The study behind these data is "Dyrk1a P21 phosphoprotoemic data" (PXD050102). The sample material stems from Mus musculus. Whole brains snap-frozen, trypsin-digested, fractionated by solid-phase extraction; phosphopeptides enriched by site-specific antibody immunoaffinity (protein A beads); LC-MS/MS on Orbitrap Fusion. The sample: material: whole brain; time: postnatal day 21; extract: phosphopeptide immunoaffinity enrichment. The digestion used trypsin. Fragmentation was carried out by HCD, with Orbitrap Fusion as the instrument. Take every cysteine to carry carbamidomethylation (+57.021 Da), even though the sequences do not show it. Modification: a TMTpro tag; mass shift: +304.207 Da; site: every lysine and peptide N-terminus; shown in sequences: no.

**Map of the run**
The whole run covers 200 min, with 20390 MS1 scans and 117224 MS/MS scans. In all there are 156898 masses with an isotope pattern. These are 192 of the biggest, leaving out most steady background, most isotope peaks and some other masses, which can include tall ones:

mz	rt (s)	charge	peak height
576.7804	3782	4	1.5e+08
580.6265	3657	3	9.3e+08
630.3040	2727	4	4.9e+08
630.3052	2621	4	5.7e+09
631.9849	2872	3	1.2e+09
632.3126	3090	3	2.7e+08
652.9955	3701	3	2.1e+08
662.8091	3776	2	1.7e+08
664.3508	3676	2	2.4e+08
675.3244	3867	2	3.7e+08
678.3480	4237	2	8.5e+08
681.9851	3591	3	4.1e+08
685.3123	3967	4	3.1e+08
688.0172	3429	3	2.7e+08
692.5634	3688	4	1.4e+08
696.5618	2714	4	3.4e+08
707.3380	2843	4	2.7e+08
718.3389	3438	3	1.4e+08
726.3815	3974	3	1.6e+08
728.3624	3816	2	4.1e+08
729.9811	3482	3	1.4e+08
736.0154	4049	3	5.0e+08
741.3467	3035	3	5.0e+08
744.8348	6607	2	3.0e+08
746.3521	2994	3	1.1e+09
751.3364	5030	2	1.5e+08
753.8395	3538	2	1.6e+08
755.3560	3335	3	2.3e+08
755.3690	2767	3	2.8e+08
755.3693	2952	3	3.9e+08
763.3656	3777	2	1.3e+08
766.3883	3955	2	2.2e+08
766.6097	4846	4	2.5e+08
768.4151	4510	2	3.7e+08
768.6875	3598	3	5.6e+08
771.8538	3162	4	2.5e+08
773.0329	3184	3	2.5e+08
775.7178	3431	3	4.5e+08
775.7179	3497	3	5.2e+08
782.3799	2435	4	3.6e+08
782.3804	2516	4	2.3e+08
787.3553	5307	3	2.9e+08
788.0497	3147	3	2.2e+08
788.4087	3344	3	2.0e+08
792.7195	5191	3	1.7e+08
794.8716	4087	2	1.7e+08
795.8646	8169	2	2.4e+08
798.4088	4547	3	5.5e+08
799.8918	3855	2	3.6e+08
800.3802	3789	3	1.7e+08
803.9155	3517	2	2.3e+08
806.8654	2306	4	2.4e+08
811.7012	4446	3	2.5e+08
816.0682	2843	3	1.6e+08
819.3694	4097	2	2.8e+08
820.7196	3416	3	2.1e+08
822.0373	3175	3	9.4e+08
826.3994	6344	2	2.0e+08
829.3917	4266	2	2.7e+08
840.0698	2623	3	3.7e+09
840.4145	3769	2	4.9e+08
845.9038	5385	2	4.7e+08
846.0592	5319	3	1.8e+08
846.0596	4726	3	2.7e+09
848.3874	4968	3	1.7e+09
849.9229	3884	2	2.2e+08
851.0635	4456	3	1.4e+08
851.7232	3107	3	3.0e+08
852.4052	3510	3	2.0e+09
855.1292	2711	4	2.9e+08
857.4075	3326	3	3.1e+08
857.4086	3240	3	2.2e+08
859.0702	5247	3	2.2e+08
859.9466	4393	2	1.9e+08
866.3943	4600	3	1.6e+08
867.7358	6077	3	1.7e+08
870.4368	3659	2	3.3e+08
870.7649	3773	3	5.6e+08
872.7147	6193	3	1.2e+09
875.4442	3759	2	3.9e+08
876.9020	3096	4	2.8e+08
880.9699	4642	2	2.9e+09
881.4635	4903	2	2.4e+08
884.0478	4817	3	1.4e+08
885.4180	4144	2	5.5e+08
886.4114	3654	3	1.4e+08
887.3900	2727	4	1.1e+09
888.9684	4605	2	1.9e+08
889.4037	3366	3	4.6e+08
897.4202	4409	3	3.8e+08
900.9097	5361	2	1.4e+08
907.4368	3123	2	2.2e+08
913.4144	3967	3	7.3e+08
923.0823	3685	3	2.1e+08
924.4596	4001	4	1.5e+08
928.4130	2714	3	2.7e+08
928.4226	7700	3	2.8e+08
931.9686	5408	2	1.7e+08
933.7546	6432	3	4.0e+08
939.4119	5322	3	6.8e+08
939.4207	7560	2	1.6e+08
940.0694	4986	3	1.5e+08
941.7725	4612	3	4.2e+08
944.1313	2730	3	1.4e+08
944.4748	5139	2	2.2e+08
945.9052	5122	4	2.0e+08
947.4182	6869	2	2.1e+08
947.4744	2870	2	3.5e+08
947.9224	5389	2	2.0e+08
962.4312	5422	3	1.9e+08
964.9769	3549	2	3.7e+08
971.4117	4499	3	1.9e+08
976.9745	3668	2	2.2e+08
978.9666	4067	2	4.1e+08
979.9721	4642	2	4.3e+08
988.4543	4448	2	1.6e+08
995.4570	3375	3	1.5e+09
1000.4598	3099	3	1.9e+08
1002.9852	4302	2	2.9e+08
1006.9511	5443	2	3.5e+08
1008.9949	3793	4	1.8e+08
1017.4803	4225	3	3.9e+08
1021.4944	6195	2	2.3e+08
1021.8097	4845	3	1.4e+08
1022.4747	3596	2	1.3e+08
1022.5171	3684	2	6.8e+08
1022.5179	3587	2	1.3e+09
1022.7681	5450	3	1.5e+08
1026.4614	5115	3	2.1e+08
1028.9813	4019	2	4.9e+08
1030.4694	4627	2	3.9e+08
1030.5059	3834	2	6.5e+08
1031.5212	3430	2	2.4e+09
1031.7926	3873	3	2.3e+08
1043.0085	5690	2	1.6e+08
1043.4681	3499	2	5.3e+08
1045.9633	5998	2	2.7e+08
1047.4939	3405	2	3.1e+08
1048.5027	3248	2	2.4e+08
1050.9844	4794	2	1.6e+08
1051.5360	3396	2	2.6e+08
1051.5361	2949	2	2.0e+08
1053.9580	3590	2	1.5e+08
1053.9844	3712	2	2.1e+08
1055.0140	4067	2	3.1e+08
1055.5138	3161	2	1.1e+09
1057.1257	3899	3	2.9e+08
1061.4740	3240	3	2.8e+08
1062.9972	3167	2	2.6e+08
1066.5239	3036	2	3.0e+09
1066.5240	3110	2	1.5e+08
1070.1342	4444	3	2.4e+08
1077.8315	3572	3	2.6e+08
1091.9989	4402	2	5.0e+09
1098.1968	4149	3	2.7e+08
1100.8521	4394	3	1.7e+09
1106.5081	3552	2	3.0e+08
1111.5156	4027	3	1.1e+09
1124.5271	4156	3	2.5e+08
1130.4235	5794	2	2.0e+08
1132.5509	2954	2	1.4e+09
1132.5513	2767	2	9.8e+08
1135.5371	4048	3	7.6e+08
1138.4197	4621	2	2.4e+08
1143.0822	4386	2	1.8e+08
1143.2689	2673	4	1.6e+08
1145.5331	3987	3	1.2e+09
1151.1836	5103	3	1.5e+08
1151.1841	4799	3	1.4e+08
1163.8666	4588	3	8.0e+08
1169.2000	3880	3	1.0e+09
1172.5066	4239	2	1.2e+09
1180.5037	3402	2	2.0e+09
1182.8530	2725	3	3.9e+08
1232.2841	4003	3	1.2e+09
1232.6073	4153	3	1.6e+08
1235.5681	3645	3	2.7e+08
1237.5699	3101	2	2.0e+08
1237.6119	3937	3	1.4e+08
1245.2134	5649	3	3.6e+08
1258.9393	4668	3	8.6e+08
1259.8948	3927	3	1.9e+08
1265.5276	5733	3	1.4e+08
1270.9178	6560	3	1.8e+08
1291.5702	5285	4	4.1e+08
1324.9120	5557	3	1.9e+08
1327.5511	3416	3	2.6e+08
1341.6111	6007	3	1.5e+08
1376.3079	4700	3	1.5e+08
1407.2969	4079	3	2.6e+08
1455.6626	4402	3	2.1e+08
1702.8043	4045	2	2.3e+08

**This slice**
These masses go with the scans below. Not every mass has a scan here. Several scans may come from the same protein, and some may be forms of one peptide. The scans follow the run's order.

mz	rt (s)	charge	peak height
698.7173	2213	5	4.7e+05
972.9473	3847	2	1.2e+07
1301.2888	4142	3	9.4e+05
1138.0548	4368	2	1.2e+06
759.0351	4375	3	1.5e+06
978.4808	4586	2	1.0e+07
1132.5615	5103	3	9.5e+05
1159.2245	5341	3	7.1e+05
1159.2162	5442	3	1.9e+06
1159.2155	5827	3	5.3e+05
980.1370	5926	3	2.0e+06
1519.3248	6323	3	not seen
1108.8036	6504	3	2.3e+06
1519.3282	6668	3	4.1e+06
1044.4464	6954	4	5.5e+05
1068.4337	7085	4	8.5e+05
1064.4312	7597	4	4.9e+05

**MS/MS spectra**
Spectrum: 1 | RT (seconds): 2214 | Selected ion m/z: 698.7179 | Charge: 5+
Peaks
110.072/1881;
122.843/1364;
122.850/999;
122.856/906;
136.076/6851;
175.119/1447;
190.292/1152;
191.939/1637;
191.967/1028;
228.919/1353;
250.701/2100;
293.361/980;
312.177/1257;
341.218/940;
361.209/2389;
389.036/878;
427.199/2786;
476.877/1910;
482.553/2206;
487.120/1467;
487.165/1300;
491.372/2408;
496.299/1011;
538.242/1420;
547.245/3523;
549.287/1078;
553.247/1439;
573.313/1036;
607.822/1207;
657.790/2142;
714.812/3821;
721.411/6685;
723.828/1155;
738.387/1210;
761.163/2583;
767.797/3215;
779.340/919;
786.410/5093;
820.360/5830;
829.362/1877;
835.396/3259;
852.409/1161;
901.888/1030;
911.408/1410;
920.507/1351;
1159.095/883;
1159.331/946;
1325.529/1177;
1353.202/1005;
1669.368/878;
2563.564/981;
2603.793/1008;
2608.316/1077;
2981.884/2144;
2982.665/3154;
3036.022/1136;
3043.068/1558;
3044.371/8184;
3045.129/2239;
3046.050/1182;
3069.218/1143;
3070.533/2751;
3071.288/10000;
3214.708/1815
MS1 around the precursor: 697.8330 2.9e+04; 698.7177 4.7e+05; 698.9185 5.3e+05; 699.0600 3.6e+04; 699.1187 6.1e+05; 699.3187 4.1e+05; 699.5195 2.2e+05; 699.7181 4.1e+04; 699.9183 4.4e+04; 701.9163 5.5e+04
Candidate: EDSSGMHHENQTYPPYS[Phospho]PQAQPQAIHR
Confidence in the match: high, 90%
Other possibilities: EDSSGMHHENQTYPPY[Phospho]SPQAQPQAIHR (very low, 5%)
The peaks do not settle the modification site.
From: Tight junction protein 1 (Tjp1, P39447)
Assigned peaks (top candidate): {"110.07": "imm. H", "136.08": "imm. Y", "175.12": "y1", "312.18": "y2", "361.21": "y6(2+)", "476.88": "b10(3+)", "496.30": "y4", "549.29": "b2", "553.25": "b12(3+)", "573.31": "y10(2+)", "607.82": "y11-98(2+)", "657.79": "b9(2+)", "714.81": "b10(2+)", "721.41": "y6", "786.41": "y14-98(2+)", "820.36": "b12-18(2+)", "829.36": "b12(2+)", "835.40": "y14(2+)", "901.89": "b13-18(2+)", "911.41": "b6", "920.51": "y8"}

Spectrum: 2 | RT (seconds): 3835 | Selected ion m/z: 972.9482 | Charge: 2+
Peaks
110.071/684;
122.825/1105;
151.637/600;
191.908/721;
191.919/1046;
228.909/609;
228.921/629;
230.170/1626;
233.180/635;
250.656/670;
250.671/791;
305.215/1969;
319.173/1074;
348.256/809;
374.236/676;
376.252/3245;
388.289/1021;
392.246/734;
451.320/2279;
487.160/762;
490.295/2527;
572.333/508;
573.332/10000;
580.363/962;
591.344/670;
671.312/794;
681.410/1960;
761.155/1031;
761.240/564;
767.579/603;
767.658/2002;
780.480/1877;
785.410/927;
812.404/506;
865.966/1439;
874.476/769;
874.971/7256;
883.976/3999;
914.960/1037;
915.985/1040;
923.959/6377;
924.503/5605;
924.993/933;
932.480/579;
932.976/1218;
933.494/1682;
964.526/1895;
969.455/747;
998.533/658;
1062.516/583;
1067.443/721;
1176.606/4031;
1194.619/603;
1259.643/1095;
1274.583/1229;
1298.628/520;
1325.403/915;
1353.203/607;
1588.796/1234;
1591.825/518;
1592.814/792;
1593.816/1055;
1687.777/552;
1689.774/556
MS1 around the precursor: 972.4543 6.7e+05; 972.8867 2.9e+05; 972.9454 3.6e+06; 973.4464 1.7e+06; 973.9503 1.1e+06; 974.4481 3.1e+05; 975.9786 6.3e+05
Candidate: ANT[Phospho]PDS[Phospho]DVTEK
Confidence in the match: very high, 99%
From: SWI/SNF-related matrix-associated actin-dependent regulator of chromatin subfamily A containing DEAD/H box 1 (Smarcad1, Q04692)
Assigned peaks: {"305.22": "tag ion", "348.26": "a1", "376.25": "b1", "451.32": "y1", "490.30": "b2", "573.33": "b3-98", "580.36": "y2", "671.31": "b3", "681.41": "y3", "780.48": "y4", "785.41": "b5-98", "923.96": "parent-98(2+)", "964.53": "y6-98", "1067.44": "b7-98", "1176.61": "y8-98", "1274.58": "y8"}

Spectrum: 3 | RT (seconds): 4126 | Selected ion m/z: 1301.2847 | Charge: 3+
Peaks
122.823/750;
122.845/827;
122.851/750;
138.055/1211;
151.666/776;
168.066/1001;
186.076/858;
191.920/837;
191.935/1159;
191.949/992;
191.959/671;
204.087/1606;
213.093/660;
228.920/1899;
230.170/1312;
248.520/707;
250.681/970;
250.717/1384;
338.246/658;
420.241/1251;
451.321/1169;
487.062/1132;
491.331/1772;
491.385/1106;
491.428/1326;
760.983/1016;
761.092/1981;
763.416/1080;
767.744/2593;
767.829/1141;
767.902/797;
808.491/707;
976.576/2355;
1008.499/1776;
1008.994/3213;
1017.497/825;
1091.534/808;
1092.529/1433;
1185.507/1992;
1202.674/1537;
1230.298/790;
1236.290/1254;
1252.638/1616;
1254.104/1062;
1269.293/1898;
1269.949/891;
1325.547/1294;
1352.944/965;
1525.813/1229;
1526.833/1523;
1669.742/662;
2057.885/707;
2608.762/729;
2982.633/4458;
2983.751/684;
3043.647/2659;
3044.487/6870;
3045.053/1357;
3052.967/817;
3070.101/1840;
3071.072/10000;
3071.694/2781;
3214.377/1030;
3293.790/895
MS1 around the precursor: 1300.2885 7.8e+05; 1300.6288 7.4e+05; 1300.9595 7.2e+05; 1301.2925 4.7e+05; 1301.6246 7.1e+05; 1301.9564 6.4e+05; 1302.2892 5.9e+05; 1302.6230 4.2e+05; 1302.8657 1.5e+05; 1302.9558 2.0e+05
Candidate: DSS[Phospho]CQTSNSVEKTPS[Phospho]PPEPEPAGTAQK
Confidence in the match: very low, 10%
Other possibilities: DS[Phospho]SCQTSNSVEKTPS[Phospho]PPEPEPAGTAQK (very low, 10%); DSSCQT[Phospho]SNSVEKTPS[Phospho]PPEPEPAGTAQK (very low, 5%); something unlisted (moderate, 75%)
The peaks do not settle the modification site.
From: Breast carcinoma-amplified sequence 1 homolog (Bcas1, Q80YN3), if the peptide is right
Assigned peaks (top candidate): {"420.24": "b1", "451.32": "y1", "763.42": "y12(2+)", "808.49": "y5", "976.58": "y7", "1202.67": "y9", "1525.81": "y12"}

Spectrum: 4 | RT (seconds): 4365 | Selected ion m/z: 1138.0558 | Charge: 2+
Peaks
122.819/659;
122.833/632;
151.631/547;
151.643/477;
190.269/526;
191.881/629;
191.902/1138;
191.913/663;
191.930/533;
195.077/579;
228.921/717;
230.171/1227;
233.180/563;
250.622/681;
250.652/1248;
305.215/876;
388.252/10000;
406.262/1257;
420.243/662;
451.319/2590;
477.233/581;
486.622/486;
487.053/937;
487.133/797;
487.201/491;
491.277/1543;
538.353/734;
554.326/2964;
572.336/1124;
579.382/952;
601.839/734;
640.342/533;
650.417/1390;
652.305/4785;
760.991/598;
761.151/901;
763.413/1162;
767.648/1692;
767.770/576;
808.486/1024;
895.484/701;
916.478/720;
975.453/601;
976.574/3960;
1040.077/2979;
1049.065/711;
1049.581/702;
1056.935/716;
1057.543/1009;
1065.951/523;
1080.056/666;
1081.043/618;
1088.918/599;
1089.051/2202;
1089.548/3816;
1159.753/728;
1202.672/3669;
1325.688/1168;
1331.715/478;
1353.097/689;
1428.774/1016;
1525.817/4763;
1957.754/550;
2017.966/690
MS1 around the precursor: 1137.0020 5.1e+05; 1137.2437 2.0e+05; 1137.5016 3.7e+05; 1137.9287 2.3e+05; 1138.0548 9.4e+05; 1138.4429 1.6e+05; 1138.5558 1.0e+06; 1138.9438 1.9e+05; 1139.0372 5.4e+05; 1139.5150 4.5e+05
Candidate: T[Phospho]PS[Phospho]PPEPEPAGTAQK
Confidence in the match: very high, 99%
From: Breast carcinoma-amplified sequence 1 homolog (Bcas1, Q80YN3)
Assigned peaks: {"305.22": "tag ion", "451.32": "y1", "579.38": "y2", "601.84": "y9(2+)", "650.42": "y3", "652.31": "b3-98", "763.41": "y12(2+)", "808.49": "y5", "975.45": "b6-98", "976.57": "y7", "1202.67": "y9", "1331.72": "y10", "1428.77": "y11", "1525.82": "y12"}

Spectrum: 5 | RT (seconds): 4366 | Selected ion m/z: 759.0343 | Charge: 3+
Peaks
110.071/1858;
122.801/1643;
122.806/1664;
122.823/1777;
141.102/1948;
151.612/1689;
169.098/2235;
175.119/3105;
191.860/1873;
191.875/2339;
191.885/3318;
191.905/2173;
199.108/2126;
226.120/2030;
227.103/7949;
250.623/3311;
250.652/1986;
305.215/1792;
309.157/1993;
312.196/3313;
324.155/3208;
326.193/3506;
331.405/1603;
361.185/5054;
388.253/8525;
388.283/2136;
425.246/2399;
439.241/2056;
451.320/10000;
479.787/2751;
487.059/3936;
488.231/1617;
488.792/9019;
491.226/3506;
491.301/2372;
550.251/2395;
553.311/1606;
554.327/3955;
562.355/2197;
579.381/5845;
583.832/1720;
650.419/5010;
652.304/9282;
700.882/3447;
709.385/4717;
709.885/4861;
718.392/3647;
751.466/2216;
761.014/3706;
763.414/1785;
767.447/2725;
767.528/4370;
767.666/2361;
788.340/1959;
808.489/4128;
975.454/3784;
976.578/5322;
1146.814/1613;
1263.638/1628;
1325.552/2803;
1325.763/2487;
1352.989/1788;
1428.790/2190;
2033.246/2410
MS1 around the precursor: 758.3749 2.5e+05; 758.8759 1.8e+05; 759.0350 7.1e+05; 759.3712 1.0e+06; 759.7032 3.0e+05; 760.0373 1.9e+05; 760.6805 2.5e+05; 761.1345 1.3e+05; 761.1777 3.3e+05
Same neutral mass as scan 4, at another charge and at about the same time. Shared peaks include that scan's y1, y2, y3, y5, y7 and y12(2+).
Candidate: T[Phospho]PS[Phospho]PPEPEPAGTAQK
Confidence in the match: very high, 99%
From: Breast carcinoma-amplified sequence 1 homolog (Bcas1, Q80YN3)
Assigned peaks: {"226.12": "internal PAG", "305.22": "tag ion", "324.16": "internal PPE", "451.32": "y1", "479.79": "y7-18(2+)", "488.79": "y7(2+)", "550.25": "internal PPEPE", "553.31": "y8(2+)", "562.36": "y2-17", "579.38": "y2", "650.42": "y3", "652.30": "b3-98", "751.47": "y4", "763.41": "y12(2+)", "808.49": "y5", "975.45": "b6-98", "976.58": "y7"}

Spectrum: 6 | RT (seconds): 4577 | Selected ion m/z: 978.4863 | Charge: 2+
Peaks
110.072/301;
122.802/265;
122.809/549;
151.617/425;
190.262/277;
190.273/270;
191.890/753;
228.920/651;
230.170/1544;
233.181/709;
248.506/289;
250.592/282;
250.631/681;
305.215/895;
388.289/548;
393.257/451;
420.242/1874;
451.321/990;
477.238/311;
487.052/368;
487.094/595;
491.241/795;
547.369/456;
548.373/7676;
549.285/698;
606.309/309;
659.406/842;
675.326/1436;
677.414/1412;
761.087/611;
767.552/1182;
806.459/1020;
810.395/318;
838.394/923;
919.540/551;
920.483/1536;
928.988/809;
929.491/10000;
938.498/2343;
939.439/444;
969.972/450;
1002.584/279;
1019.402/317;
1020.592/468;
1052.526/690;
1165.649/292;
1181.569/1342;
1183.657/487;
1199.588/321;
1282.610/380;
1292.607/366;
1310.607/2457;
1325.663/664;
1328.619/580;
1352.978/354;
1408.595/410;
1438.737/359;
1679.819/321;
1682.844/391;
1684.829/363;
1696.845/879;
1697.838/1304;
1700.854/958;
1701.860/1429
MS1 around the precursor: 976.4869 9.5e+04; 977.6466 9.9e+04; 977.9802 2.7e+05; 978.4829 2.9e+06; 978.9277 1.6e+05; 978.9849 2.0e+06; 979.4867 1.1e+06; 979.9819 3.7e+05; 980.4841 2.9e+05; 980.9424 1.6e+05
Candidate: DEGS[Phospho]YTLEEPK
Confidence in the match: very high, 99%
From: Syndecan-3 (Sdc3, Q64519)
Assigned peaks: {"305.22": "tag ion", "420.24": "b1", "451.32": "y1", "548.37": "y2", "549.29": "b2", "606.31": "b3", "659.41": "y3-18", "675.33": "b4-98", "677.41": "y3", "806.46": "y4", "838.39": "b5-98", "919.54": "y5", "929.49": "parent-98(2+)", "939.44": "b6-98", "969.97": "parent-17(2+)", "1002.58": "y6-18", "1019.40": "b6-18", "1020.59": "y6", "1052.53": "b7-98", "1165.65": "y7-18", "1181.57": "b8-98", "1183.66": "y7", "1310.61": "b9-98", "1408.60": "b9", "1438.74": "y10-98"}

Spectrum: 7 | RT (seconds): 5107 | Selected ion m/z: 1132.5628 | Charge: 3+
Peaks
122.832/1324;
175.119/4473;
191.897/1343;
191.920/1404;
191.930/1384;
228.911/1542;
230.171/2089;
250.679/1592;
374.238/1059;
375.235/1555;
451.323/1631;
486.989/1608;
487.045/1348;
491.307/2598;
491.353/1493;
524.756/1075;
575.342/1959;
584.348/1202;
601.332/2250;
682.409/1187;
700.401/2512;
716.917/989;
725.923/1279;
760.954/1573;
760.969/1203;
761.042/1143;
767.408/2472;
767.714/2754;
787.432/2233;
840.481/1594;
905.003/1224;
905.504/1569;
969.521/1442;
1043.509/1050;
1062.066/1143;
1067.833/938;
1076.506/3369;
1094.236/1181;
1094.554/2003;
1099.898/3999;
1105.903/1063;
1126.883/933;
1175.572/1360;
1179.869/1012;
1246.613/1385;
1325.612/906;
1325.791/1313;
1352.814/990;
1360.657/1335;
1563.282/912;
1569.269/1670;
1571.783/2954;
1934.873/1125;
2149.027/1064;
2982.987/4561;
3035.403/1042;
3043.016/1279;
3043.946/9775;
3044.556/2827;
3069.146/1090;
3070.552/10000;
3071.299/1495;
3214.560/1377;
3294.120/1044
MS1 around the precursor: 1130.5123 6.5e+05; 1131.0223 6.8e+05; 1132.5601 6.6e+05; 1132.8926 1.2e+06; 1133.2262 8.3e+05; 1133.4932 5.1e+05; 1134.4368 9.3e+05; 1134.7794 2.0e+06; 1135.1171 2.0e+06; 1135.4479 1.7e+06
Candidate: S[Phospho]VKEDTLSTGAEENAVCESPVETVR
Confidence in the match: moderate, 80%
Other possibilities: SVKEDT[Phospho]LSTGAEENAVCESPVETVR (very low, 20%)
The peaks do not settle the modification site.
From: Breast carcinoma-amplified sequence 1 homolog (Bcas1, Q80YN3)
Assigned peaks (top candidate): {"175.12": "y1", "375.24": "y3", "575.34": "b5-98(2+)", "682.41": "b7-98(2+)", "700.40": "y6", "725.92": "b8-98(2+)", "787.43": "y7", "840.48": "b11-98(2+)", "905.00": "b12-98(2+)", "905.50": "b12-98(2+)+i", "969.52": "b13-98(2+)", "1062.07": "b15-98(2+)", "1076.51": "y9", "1099.90": "parent-98(3+)", "1126.88": "parent-17(3+)", "1175.57": "y10", "1246.61": "y11", "1360.66": "y12", "1934.87": "y18", "2149.03": "y20"}

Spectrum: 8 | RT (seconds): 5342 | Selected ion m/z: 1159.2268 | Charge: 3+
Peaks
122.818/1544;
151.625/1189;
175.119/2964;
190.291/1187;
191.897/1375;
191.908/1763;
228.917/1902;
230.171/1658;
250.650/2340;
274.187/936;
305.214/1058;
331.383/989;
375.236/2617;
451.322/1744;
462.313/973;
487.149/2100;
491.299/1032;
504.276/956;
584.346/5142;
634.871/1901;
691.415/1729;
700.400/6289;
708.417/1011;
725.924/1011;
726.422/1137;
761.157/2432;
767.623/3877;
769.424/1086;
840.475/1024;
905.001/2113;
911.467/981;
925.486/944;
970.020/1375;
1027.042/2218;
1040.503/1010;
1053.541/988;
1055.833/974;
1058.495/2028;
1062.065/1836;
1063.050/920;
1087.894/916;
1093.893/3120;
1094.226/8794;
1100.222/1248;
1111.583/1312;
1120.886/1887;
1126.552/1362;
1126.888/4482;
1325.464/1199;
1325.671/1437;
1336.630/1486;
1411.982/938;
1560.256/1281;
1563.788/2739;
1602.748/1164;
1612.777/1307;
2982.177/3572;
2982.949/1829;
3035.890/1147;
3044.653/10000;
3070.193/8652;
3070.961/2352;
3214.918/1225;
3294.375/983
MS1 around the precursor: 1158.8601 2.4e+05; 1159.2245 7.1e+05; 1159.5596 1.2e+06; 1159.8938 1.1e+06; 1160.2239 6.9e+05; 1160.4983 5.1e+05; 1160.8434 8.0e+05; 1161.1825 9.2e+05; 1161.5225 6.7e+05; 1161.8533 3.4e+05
Candidate: SVKEDTLS[Phospho]TGAEENAVCES[Phospho]PVETVR
Confidence in the match: high, 85%
Other possibilities: something unlisted (very low, 15%)
From: Breast carcinoma-amplified sequence 1 homolog (Bcas1, Q80YN3)
Assigned peaks: {"175.12": "y1", "274.19": "y2", "305.21": "tag ion", "375.24": "y3", "462.31": "b3(2+)", "504.28": "y4", "584.35": "b5(2+)", "634.87": "b6(2+)", "691.42": "b7(2+)", "700.40": "y6", "725.92": "b8-98(2+)", "726.42": "b8-98(2+)+i", "769.42": "y7-98", "840.48": "b11-98(2+)", "905.00": "b12-98(2+)", "1058.50": "y9-98", "1062.07": "b15-98(2+)", "1126.55": "parent-98(3+)", "1126.89": "parent-98(3+)+i"}

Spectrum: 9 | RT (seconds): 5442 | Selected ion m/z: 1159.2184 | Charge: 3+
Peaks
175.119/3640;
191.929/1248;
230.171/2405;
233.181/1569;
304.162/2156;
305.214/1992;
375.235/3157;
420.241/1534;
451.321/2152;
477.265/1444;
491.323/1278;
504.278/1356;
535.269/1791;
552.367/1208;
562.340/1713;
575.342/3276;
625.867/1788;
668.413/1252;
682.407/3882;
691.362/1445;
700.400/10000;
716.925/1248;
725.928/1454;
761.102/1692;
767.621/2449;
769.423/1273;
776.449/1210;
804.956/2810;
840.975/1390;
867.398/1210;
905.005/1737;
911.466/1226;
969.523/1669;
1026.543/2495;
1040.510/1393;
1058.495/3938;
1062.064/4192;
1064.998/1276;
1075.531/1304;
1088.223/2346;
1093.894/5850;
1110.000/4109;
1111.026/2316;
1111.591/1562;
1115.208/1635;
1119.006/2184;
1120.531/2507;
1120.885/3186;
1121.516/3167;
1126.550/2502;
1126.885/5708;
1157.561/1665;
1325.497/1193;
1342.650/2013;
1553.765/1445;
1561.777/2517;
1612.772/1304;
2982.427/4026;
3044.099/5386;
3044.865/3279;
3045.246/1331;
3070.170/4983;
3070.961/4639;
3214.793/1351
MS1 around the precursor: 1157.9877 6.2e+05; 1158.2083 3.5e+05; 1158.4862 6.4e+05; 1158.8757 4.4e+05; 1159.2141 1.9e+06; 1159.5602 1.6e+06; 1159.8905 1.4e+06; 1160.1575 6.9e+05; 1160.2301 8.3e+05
Same precursor as scan 8, but 2 min later. A modification may sit on another residue here, which would move the fragments between the two sites. Recurring here: that scan's y1, y3, y4 and y6.
Candidate: S[Phospho]VKEDTLSTGAEENAVCES[Phospho]PVETVR
Confidence in the match: high, 85%
Other possibilities: SVKEDT[Phospho]LSTGAEENAVCES[Phospho]PVETVR (very low, 10%)
The peaks do not settle the modification site.
From: Breast carcinoma-amplified sequence 1 homolog (Bcas1, Q80YN3)
Assigned peaks (top candidate): {"175.12": "y1", "305.21": "tag ion", "375.24": "y3", "504.28": "y4", "575.34": "b5-98(2+)", "625.87": "b6-98(2+)", "682.41": "b7-98(2+)", "700.40": "y6", "725.93": "b8-98(2+)", "769.42": "y7-98", "776.45": "b9-98(2+)", "804.96": "b10-98(2+)", "867.40": "y7", "905.01": "b12-98(2+)", "969.52": "b13-98(2+)", "1026.54": "b14-98(2+)", "1058.50": "y9-98", "1062.06": "b15-98(2+)", "1075.53": "b14(2+)", "1111.59": "b16-98(2+)", "1126.55": "parent-98(3+)", "1126.89": "parent-98(3+)+i", "1157.56": "y10-98", "1342.65": "y12-98"}

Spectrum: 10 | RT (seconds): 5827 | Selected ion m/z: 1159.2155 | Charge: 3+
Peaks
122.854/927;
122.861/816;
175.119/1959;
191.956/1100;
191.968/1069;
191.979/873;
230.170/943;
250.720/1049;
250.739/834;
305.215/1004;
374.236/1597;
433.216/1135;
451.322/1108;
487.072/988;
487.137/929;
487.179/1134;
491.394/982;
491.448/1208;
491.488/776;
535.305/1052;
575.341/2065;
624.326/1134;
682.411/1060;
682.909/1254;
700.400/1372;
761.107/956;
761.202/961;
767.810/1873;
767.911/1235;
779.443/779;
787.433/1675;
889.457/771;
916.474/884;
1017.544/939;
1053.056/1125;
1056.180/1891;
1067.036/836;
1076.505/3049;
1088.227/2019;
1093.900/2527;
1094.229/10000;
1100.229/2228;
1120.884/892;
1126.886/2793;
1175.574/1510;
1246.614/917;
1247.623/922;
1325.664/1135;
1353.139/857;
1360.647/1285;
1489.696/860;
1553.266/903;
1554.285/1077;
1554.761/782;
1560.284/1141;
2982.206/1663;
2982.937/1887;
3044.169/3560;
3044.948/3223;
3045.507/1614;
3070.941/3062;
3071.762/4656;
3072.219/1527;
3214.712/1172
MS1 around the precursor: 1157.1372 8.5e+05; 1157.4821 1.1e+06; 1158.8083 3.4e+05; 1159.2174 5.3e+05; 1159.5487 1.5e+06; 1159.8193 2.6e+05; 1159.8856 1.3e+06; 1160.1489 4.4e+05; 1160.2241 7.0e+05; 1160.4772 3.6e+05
Candidate: S[Phospho]VKEDTLS[Phospho]TGAEENAVCESPVETVR
Confidence in the match: low, 55%
Other possibilities: S[Phospho]VKEDTLST[Phospho]GAEENAVCESPVETVR (very low, 30%); something unlisted (very low, 15%)
The peaks do not settle the modification site.
From: Breast carcinoma-amplified sequence 1 homolog (Bcas1, Q80YN3)
Assigned peaks (top candidate): {"175.12": "y1", "305.22": "tag ion", "575.34": "b5-98(2+)", "624.33": "b5(2+)", "682.41": "b7-98(2+)", "682.91": "b7-98(2+)+i", "700.40": "y6", "787.43": "y7", "916.47": "y8", "1076.51": "y9", "1175.57": "y10", "1246.61": "y11", "1247.62": "y11+i", "1360.65": "y12", "1489.70": "y13"}

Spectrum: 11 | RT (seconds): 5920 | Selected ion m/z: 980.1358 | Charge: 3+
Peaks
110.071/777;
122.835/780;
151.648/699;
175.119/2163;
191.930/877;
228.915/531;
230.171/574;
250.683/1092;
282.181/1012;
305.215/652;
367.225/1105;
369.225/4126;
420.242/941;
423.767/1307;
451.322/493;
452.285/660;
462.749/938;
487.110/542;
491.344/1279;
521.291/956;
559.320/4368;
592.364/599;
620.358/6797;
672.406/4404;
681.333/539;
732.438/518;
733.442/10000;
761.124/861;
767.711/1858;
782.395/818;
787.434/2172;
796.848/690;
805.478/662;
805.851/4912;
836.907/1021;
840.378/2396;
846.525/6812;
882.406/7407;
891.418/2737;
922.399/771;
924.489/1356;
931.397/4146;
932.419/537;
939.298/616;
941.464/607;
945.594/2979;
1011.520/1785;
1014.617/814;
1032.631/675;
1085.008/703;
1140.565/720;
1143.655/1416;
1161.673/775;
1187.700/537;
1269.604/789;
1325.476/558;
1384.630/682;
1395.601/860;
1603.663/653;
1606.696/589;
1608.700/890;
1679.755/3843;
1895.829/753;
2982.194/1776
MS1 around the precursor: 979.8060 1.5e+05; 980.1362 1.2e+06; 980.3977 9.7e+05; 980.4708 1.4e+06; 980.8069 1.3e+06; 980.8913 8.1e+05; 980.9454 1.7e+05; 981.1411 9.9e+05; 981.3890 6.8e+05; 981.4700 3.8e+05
Candidate: DTVIIVSEPS[Phospho]EDEESHDLPSVTR
Confidence in the match: very high, 99%
From: SWI/SNF-related matrix-associated actin-dependent regulator of chromatin subfamily A containing DEAD/H box 1 (Smarcad1, Q04692)
Assigned peaks: {"110.07": "imm. H", "175.12": "y1", "305.22": "tag ion", "420.24": "b1", "462.75": "y8(2+)", "521.29": "b2", "559.32": "y5", "592.36": "a3", "620.36": "b3", "672.41": "y6", "733.44": "b4", "787.43": "y7", "840.38": "y15-98(2+)", "846.53": "b5", "924.49": "y8", "945.59": "b6", "1011.52": "y9", "1014.62": "b7-18", "1032.63": "b7", "1085.01": "b17-98(2+)", "1140.57": "y10", "1143.66": "b8-18", "1161.67": "b8", "1269.60": "y11", "1384.63": "y12", "1679.76": "y15-98", "1895.83": "y17-98"}

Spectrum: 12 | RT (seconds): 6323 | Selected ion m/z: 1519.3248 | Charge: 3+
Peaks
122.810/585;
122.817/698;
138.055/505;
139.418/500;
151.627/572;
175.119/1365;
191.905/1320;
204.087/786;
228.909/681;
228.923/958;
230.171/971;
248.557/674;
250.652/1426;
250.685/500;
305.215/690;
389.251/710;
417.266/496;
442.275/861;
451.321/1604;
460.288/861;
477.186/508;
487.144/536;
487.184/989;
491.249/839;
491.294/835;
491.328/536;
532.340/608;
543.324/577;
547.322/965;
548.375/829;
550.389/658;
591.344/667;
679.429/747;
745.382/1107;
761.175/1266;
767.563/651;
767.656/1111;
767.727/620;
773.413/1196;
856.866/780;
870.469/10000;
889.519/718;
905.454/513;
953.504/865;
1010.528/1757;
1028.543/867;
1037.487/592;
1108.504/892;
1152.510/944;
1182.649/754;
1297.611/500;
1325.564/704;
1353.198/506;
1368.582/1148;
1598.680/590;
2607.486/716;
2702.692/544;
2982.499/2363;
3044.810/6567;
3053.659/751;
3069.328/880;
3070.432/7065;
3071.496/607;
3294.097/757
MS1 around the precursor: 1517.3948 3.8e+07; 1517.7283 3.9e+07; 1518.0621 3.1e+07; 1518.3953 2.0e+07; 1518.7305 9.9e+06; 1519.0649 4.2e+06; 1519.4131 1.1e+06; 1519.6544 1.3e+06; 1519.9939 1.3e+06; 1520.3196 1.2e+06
Candidate: HTSDYEDTDTEGGAYTDQELDETLNDEVGT[Phospho]PPESAITR
Confidence in the match: high, 90%
From: Tight junction protein 1 (Tjp1, P39447)
Assigned peaks: {"175.12": "y1", "305.22": "tag ion", "389.25": "y3", "442.28": "b1", "460.29": "y4", "543.32": "b2", "547.32": "y5", "745.38": "b4", "773.41": "y7", "856.87": "b13(2+)", "870.47": "y8", "953.50": "y9-98", "1010.53": "y10-98", "1037.49": "b6", "1108.50": "y10", "1152.51": "b7", "1368.58": "b9", "1598.68": "b11", "3069.33": "y28-18"}

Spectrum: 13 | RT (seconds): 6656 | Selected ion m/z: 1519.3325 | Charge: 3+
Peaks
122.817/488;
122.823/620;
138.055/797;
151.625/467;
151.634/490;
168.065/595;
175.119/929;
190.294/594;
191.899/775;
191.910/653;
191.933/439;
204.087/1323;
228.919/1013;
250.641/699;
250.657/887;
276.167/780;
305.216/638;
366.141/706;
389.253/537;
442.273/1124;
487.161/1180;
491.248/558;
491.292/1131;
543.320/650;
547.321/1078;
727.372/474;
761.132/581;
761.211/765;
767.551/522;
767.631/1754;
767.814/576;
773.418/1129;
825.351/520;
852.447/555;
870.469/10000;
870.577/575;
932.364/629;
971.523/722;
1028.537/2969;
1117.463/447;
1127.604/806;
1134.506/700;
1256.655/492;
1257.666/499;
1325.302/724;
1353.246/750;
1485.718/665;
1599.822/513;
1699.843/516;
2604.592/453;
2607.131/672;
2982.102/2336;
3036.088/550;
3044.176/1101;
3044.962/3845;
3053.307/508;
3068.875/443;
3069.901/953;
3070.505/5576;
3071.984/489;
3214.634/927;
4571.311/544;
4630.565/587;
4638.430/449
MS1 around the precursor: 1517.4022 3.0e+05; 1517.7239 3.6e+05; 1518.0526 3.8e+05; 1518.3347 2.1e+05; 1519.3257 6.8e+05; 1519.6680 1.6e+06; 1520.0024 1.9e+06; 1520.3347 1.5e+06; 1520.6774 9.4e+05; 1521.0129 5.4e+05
The same precursor as scan 12, but 6 min later. A modification may sit on another residue here, which would move the fragments between the two sites. Recurring here: that scan's b1, b2, y1, y3, y5, y7 and y8.
Candidate: HTS[Phospho]DYEDTDTEGGAYTDQELDETLNDEVGTPPESAITR
Confidence in the match: high, 85%
Other possibilities: something unlisted (very low, 15%)
From: Tight junction protein 1 (Tjp1, P39447)
Assigned peaks: {"175.12": "y1", "276.17": "y2", "305.22": "tag ion", "389.25": "y3", "442.27": "b1", "543.32": "b2", "547.32": "y5", "727.37": "b4-98", "773.42": "y7", "825.35": "b4", "852.45": "y8-18", "870.47": "y8", "932.36": "b14(2+)", "971.52": "y9", "1028.54": "y10", "1117.46": "b6", "1127.60": "y11", "1134.51": "b7-98", "1256.66": "y12", "1257.67": "y12+i", "1485.72": "y14", "1699.84": "y16"}

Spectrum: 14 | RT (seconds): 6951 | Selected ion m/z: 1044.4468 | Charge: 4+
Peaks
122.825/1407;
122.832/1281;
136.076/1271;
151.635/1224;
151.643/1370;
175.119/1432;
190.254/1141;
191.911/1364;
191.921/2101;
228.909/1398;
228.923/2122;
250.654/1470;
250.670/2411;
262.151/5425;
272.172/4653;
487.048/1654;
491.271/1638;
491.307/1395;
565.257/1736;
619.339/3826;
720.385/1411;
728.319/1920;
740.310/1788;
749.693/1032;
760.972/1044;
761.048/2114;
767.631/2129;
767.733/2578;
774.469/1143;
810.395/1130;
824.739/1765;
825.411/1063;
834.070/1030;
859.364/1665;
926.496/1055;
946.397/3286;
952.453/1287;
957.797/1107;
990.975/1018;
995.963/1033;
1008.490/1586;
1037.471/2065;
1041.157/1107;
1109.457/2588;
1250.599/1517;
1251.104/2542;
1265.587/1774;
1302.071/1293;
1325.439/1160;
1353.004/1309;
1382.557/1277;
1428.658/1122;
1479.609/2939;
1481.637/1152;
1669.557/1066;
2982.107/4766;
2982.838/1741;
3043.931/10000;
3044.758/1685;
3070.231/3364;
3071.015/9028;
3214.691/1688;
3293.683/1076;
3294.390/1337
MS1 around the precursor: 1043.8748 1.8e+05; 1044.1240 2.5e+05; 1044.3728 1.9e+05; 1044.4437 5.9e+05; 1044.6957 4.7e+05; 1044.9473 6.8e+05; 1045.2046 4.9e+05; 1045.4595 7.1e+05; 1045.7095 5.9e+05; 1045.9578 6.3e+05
Candidate: ADGATSDDLDLHDDRLS[Phospho]YLS[Phospho]APGSEYSMYSTDSR
Confidence in the match: low, 50%
Other possibilities: ADGATSDDLDLHDDRLSY[Phospho]LS[Phospho]APGSEYSMYSTDSR (very low, 20%); ADGATSDDLDLHDDRLS[Phospho]Y[Phospho]LSAPGSEYSMYSTDSR (very low, 20%)
The peaks do not settle the modification site.
From: Tight junction protein 1 (Tjp1, P39447)
Assigned peaks (top candidate): {"136.08": "imm. Y", "175.12": "y1", "262.15": "y2", "491.27": "b2", "565.26": "y5", "619.34": "b4", "720.39": "b5", "728.32": "y6", "740.31": "y13(2+)", "859.36": "y7", "946.40": "y8", "1037.47": "b8", "1109.46": "y9", "1265.59": "b10", "1382.56": "y12", "1479.61": "y13"}

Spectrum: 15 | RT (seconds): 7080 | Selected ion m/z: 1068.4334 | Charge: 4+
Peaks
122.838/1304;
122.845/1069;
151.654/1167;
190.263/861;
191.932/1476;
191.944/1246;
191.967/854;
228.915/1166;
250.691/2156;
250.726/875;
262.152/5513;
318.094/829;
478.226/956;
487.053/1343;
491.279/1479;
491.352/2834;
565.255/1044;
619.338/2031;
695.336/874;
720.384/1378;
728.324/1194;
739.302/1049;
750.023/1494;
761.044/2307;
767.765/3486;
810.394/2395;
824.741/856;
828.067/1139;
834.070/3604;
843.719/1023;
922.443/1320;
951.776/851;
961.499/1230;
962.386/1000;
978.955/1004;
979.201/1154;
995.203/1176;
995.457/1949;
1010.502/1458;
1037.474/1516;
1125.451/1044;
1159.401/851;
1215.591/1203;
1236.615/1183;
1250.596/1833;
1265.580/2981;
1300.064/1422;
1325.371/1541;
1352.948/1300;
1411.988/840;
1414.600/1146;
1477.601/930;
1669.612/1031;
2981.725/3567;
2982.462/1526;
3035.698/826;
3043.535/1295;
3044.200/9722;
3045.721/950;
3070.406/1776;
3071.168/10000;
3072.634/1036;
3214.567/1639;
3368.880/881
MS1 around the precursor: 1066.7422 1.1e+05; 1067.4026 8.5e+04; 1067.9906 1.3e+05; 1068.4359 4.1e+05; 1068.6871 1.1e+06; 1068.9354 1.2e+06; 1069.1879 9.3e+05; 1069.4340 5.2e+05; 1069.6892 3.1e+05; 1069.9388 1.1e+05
Candidate: ADGATSDDLDLHDDRLS[Phospho]YLS[Phospho]APGS[Phospho]EYSM[Oxidation]YSTDSR
Confidence in the match: low, 50%
Other possibilities: ADGATSDDLDLHDDRLSY[Phospho]LS[Phospho]APGS[Phospho]EYSM[Oxidation]YSTDSR (very low, 20%); ADGATSDDLDLHDDRLS[Phospho]Y[Phospho]LSAPGS[Phospho]EYSM[Oxidation]YSTDSR (very low, 15%); something unlisted (very low, 15%)
The peaks do not settle the modification site.
From: Tight junction protein 1 (Tjp1, P39447)
Assigned peaks (top candidate): {"262.15": "y2", "318.09": "internal SDD", "478.23": "y4", "491.28": "b2", "565.26": "y5", "619.34": "b4", "720.38": "b5", "728.32": "y6", "739.30": "y13-98(2+)", "922.44": "b7", "962.39": "y8", "1037.47": "b8", "1125.45": "y9", "1265.58": "b10", "1477.60": "y13-98"}

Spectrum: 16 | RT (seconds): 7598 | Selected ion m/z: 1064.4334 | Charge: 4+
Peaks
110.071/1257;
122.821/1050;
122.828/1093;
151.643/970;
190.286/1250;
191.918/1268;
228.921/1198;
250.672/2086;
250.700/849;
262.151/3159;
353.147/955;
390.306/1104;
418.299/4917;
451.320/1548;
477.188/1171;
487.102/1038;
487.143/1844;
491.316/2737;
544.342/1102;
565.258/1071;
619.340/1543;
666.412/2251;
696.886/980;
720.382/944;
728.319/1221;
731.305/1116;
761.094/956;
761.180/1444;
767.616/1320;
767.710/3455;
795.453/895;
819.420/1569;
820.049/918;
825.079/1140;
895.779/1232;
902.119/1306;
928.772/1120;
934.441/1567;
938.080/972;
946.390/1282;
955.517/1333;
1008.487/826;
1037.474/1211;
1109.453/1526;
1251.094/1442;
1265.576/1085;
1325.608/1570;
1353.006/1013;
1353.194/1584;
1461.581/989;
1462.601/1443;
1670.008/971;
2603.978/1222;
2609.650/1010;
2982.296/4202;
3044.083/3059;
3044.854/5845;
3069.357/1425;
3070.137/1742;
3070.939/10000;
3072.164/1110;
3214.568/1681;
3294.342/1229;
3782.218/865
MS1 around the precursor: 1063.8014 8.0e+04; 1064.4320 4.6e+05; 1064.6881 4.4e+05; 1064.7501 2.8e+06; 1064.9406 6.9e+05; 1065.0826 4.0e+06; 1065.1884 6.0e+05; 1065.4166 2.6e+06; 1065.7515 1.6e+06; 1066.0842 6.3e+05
Candidate: ADGATSDDLDLHDDRLS[Phospho]YLS[Phospho]APGS[Phospho]EYSMYSTDSR
Confidence in the match: low, 50%
Other possibilities: ADGATSDDLDLHDDRLSY[Phospho]LS[Phospho]APGS[Phospho]EYSMYSTDSR (very low, 20%); ADGATSDDLDLHDDRLS[Phospho]Y[Phospho]LSAPGS[Phospho]EYSMYSTDSR (very low, 15%); something unlisted (very low, 15%)
The peaks do not settle the modification site.
From: Tight junction protein 1 (Tjp1, P39447)
Assigned peaks (top candidate): {"110.07": "imm. H", "262.15": "y2", "565.26": "y5", "619.34": "b4", "720.38": "b5", "728.32": "y6", "731.31": "y13-98(2+)", "820.05": "b19(3+)", "946.39": "y8", "1037.47": "b8", "1109.45": "y9", "1265.58": "b10", "1461.58": "y13-98"}

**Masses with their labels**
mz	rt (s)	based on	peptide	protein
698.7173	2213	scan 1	EDSSGMHHENQTYPPYS[Phospho]PQAQPQAIHR (site uncertain)	Tjp1
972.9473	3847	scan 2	ANT[Phospho]PDS[Phospho]DVTEK	Smarcad1
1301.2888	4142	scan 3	DSS[Phospho]CQTSNSVEKTPS[Phospho]PPEPEPAGTAQK (only a guess)	Bcas1, if the peptide is right
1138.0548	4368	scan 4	T[Phospho]PS[Phospho]PPEPEPAGTAQK	Bcas1
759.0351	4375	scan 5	T[Phospho]PS[Phospho]PPEPEPAGTAQK	Bcas1
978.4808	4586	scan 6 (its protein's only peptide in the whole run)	DEGS[Phospho]YTLEEPK	Sdc3 (rests on one peptide)
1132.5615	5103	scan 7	S[Phospho]VKEDTLSTGAEENAVCESPVETVR (site uncertain)	Bcas1
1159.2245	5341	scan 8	SVKEDTLS[Phospho]TGAEENAVCES[Phospho]PVETVR	Bcas1
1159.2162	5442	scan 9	S[Phospho]VKEDTLSTGAEENAVCES[Phospho]PVETVR (site uncertain)	Bcas1
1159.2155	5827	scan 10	S[Phospho]VKEDTLS[Phospho]TGAEENAVCESPVETVR (site uncertain)	Bcas1
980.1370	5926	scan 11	DTVIIVSEPS[Phospho]EDEESHDLPSVTR	Smarcad1
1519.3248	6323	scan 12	HTSDYEDTDTEGGAYTDQELDETLNDEVGT[Phospho]PPESAITR	Tjp1
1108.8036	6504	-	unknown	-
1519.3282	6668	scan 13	HTS[Phospho]DYEDTDTEGGAYTDQELDETLNDEVGTPPESAITR	Tjp1
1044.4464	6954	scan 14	ADGATSDDLDLHDDRLS[Phospho]YLS[Phospho]APGSEYSMYSTDSR (site uncertain)	Tjp1
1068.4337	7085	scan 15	ADGATSDDLDLHDDRLS[Phospho]YLS[Phospho]APGS[Phospho]EYSM[Oxidation]YSTDSR (site uncertain)	Tjp1
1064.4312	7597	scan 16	ADGATSDDLDLHDDRLS[Phospho]YLS[Phospho]APGS[Phospho]EYSMYSTDSR (site uncertain)	Tjp1

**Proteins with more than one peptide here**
- Scans 1, 12, 13, 14, 15 and 16: 3 peptides of Tight junction protein 1 (Tjp1, P39447). These scans cover residues 805-876 and 883-909 of its 1745 residues.
- Scans 2 and 11: 2 peptides of SWI/SNF-related matrix-associated actin-dependent regulator of chromatin subfamily A containing DEAD/H box 1 (Smarcad1, Q04692). These scans cover residues 52-62 and 118-140 of its 1021 residues.
- Scans 4, 5, 7, 8, 9 and 10: 2 peptides of Breast carcinoma-amplified sequence 1 homolog (Bcas1, Q80YN3). These scans cover residues 425-449 and 523-537 of its 633 residues. Scan 3 may belong here too.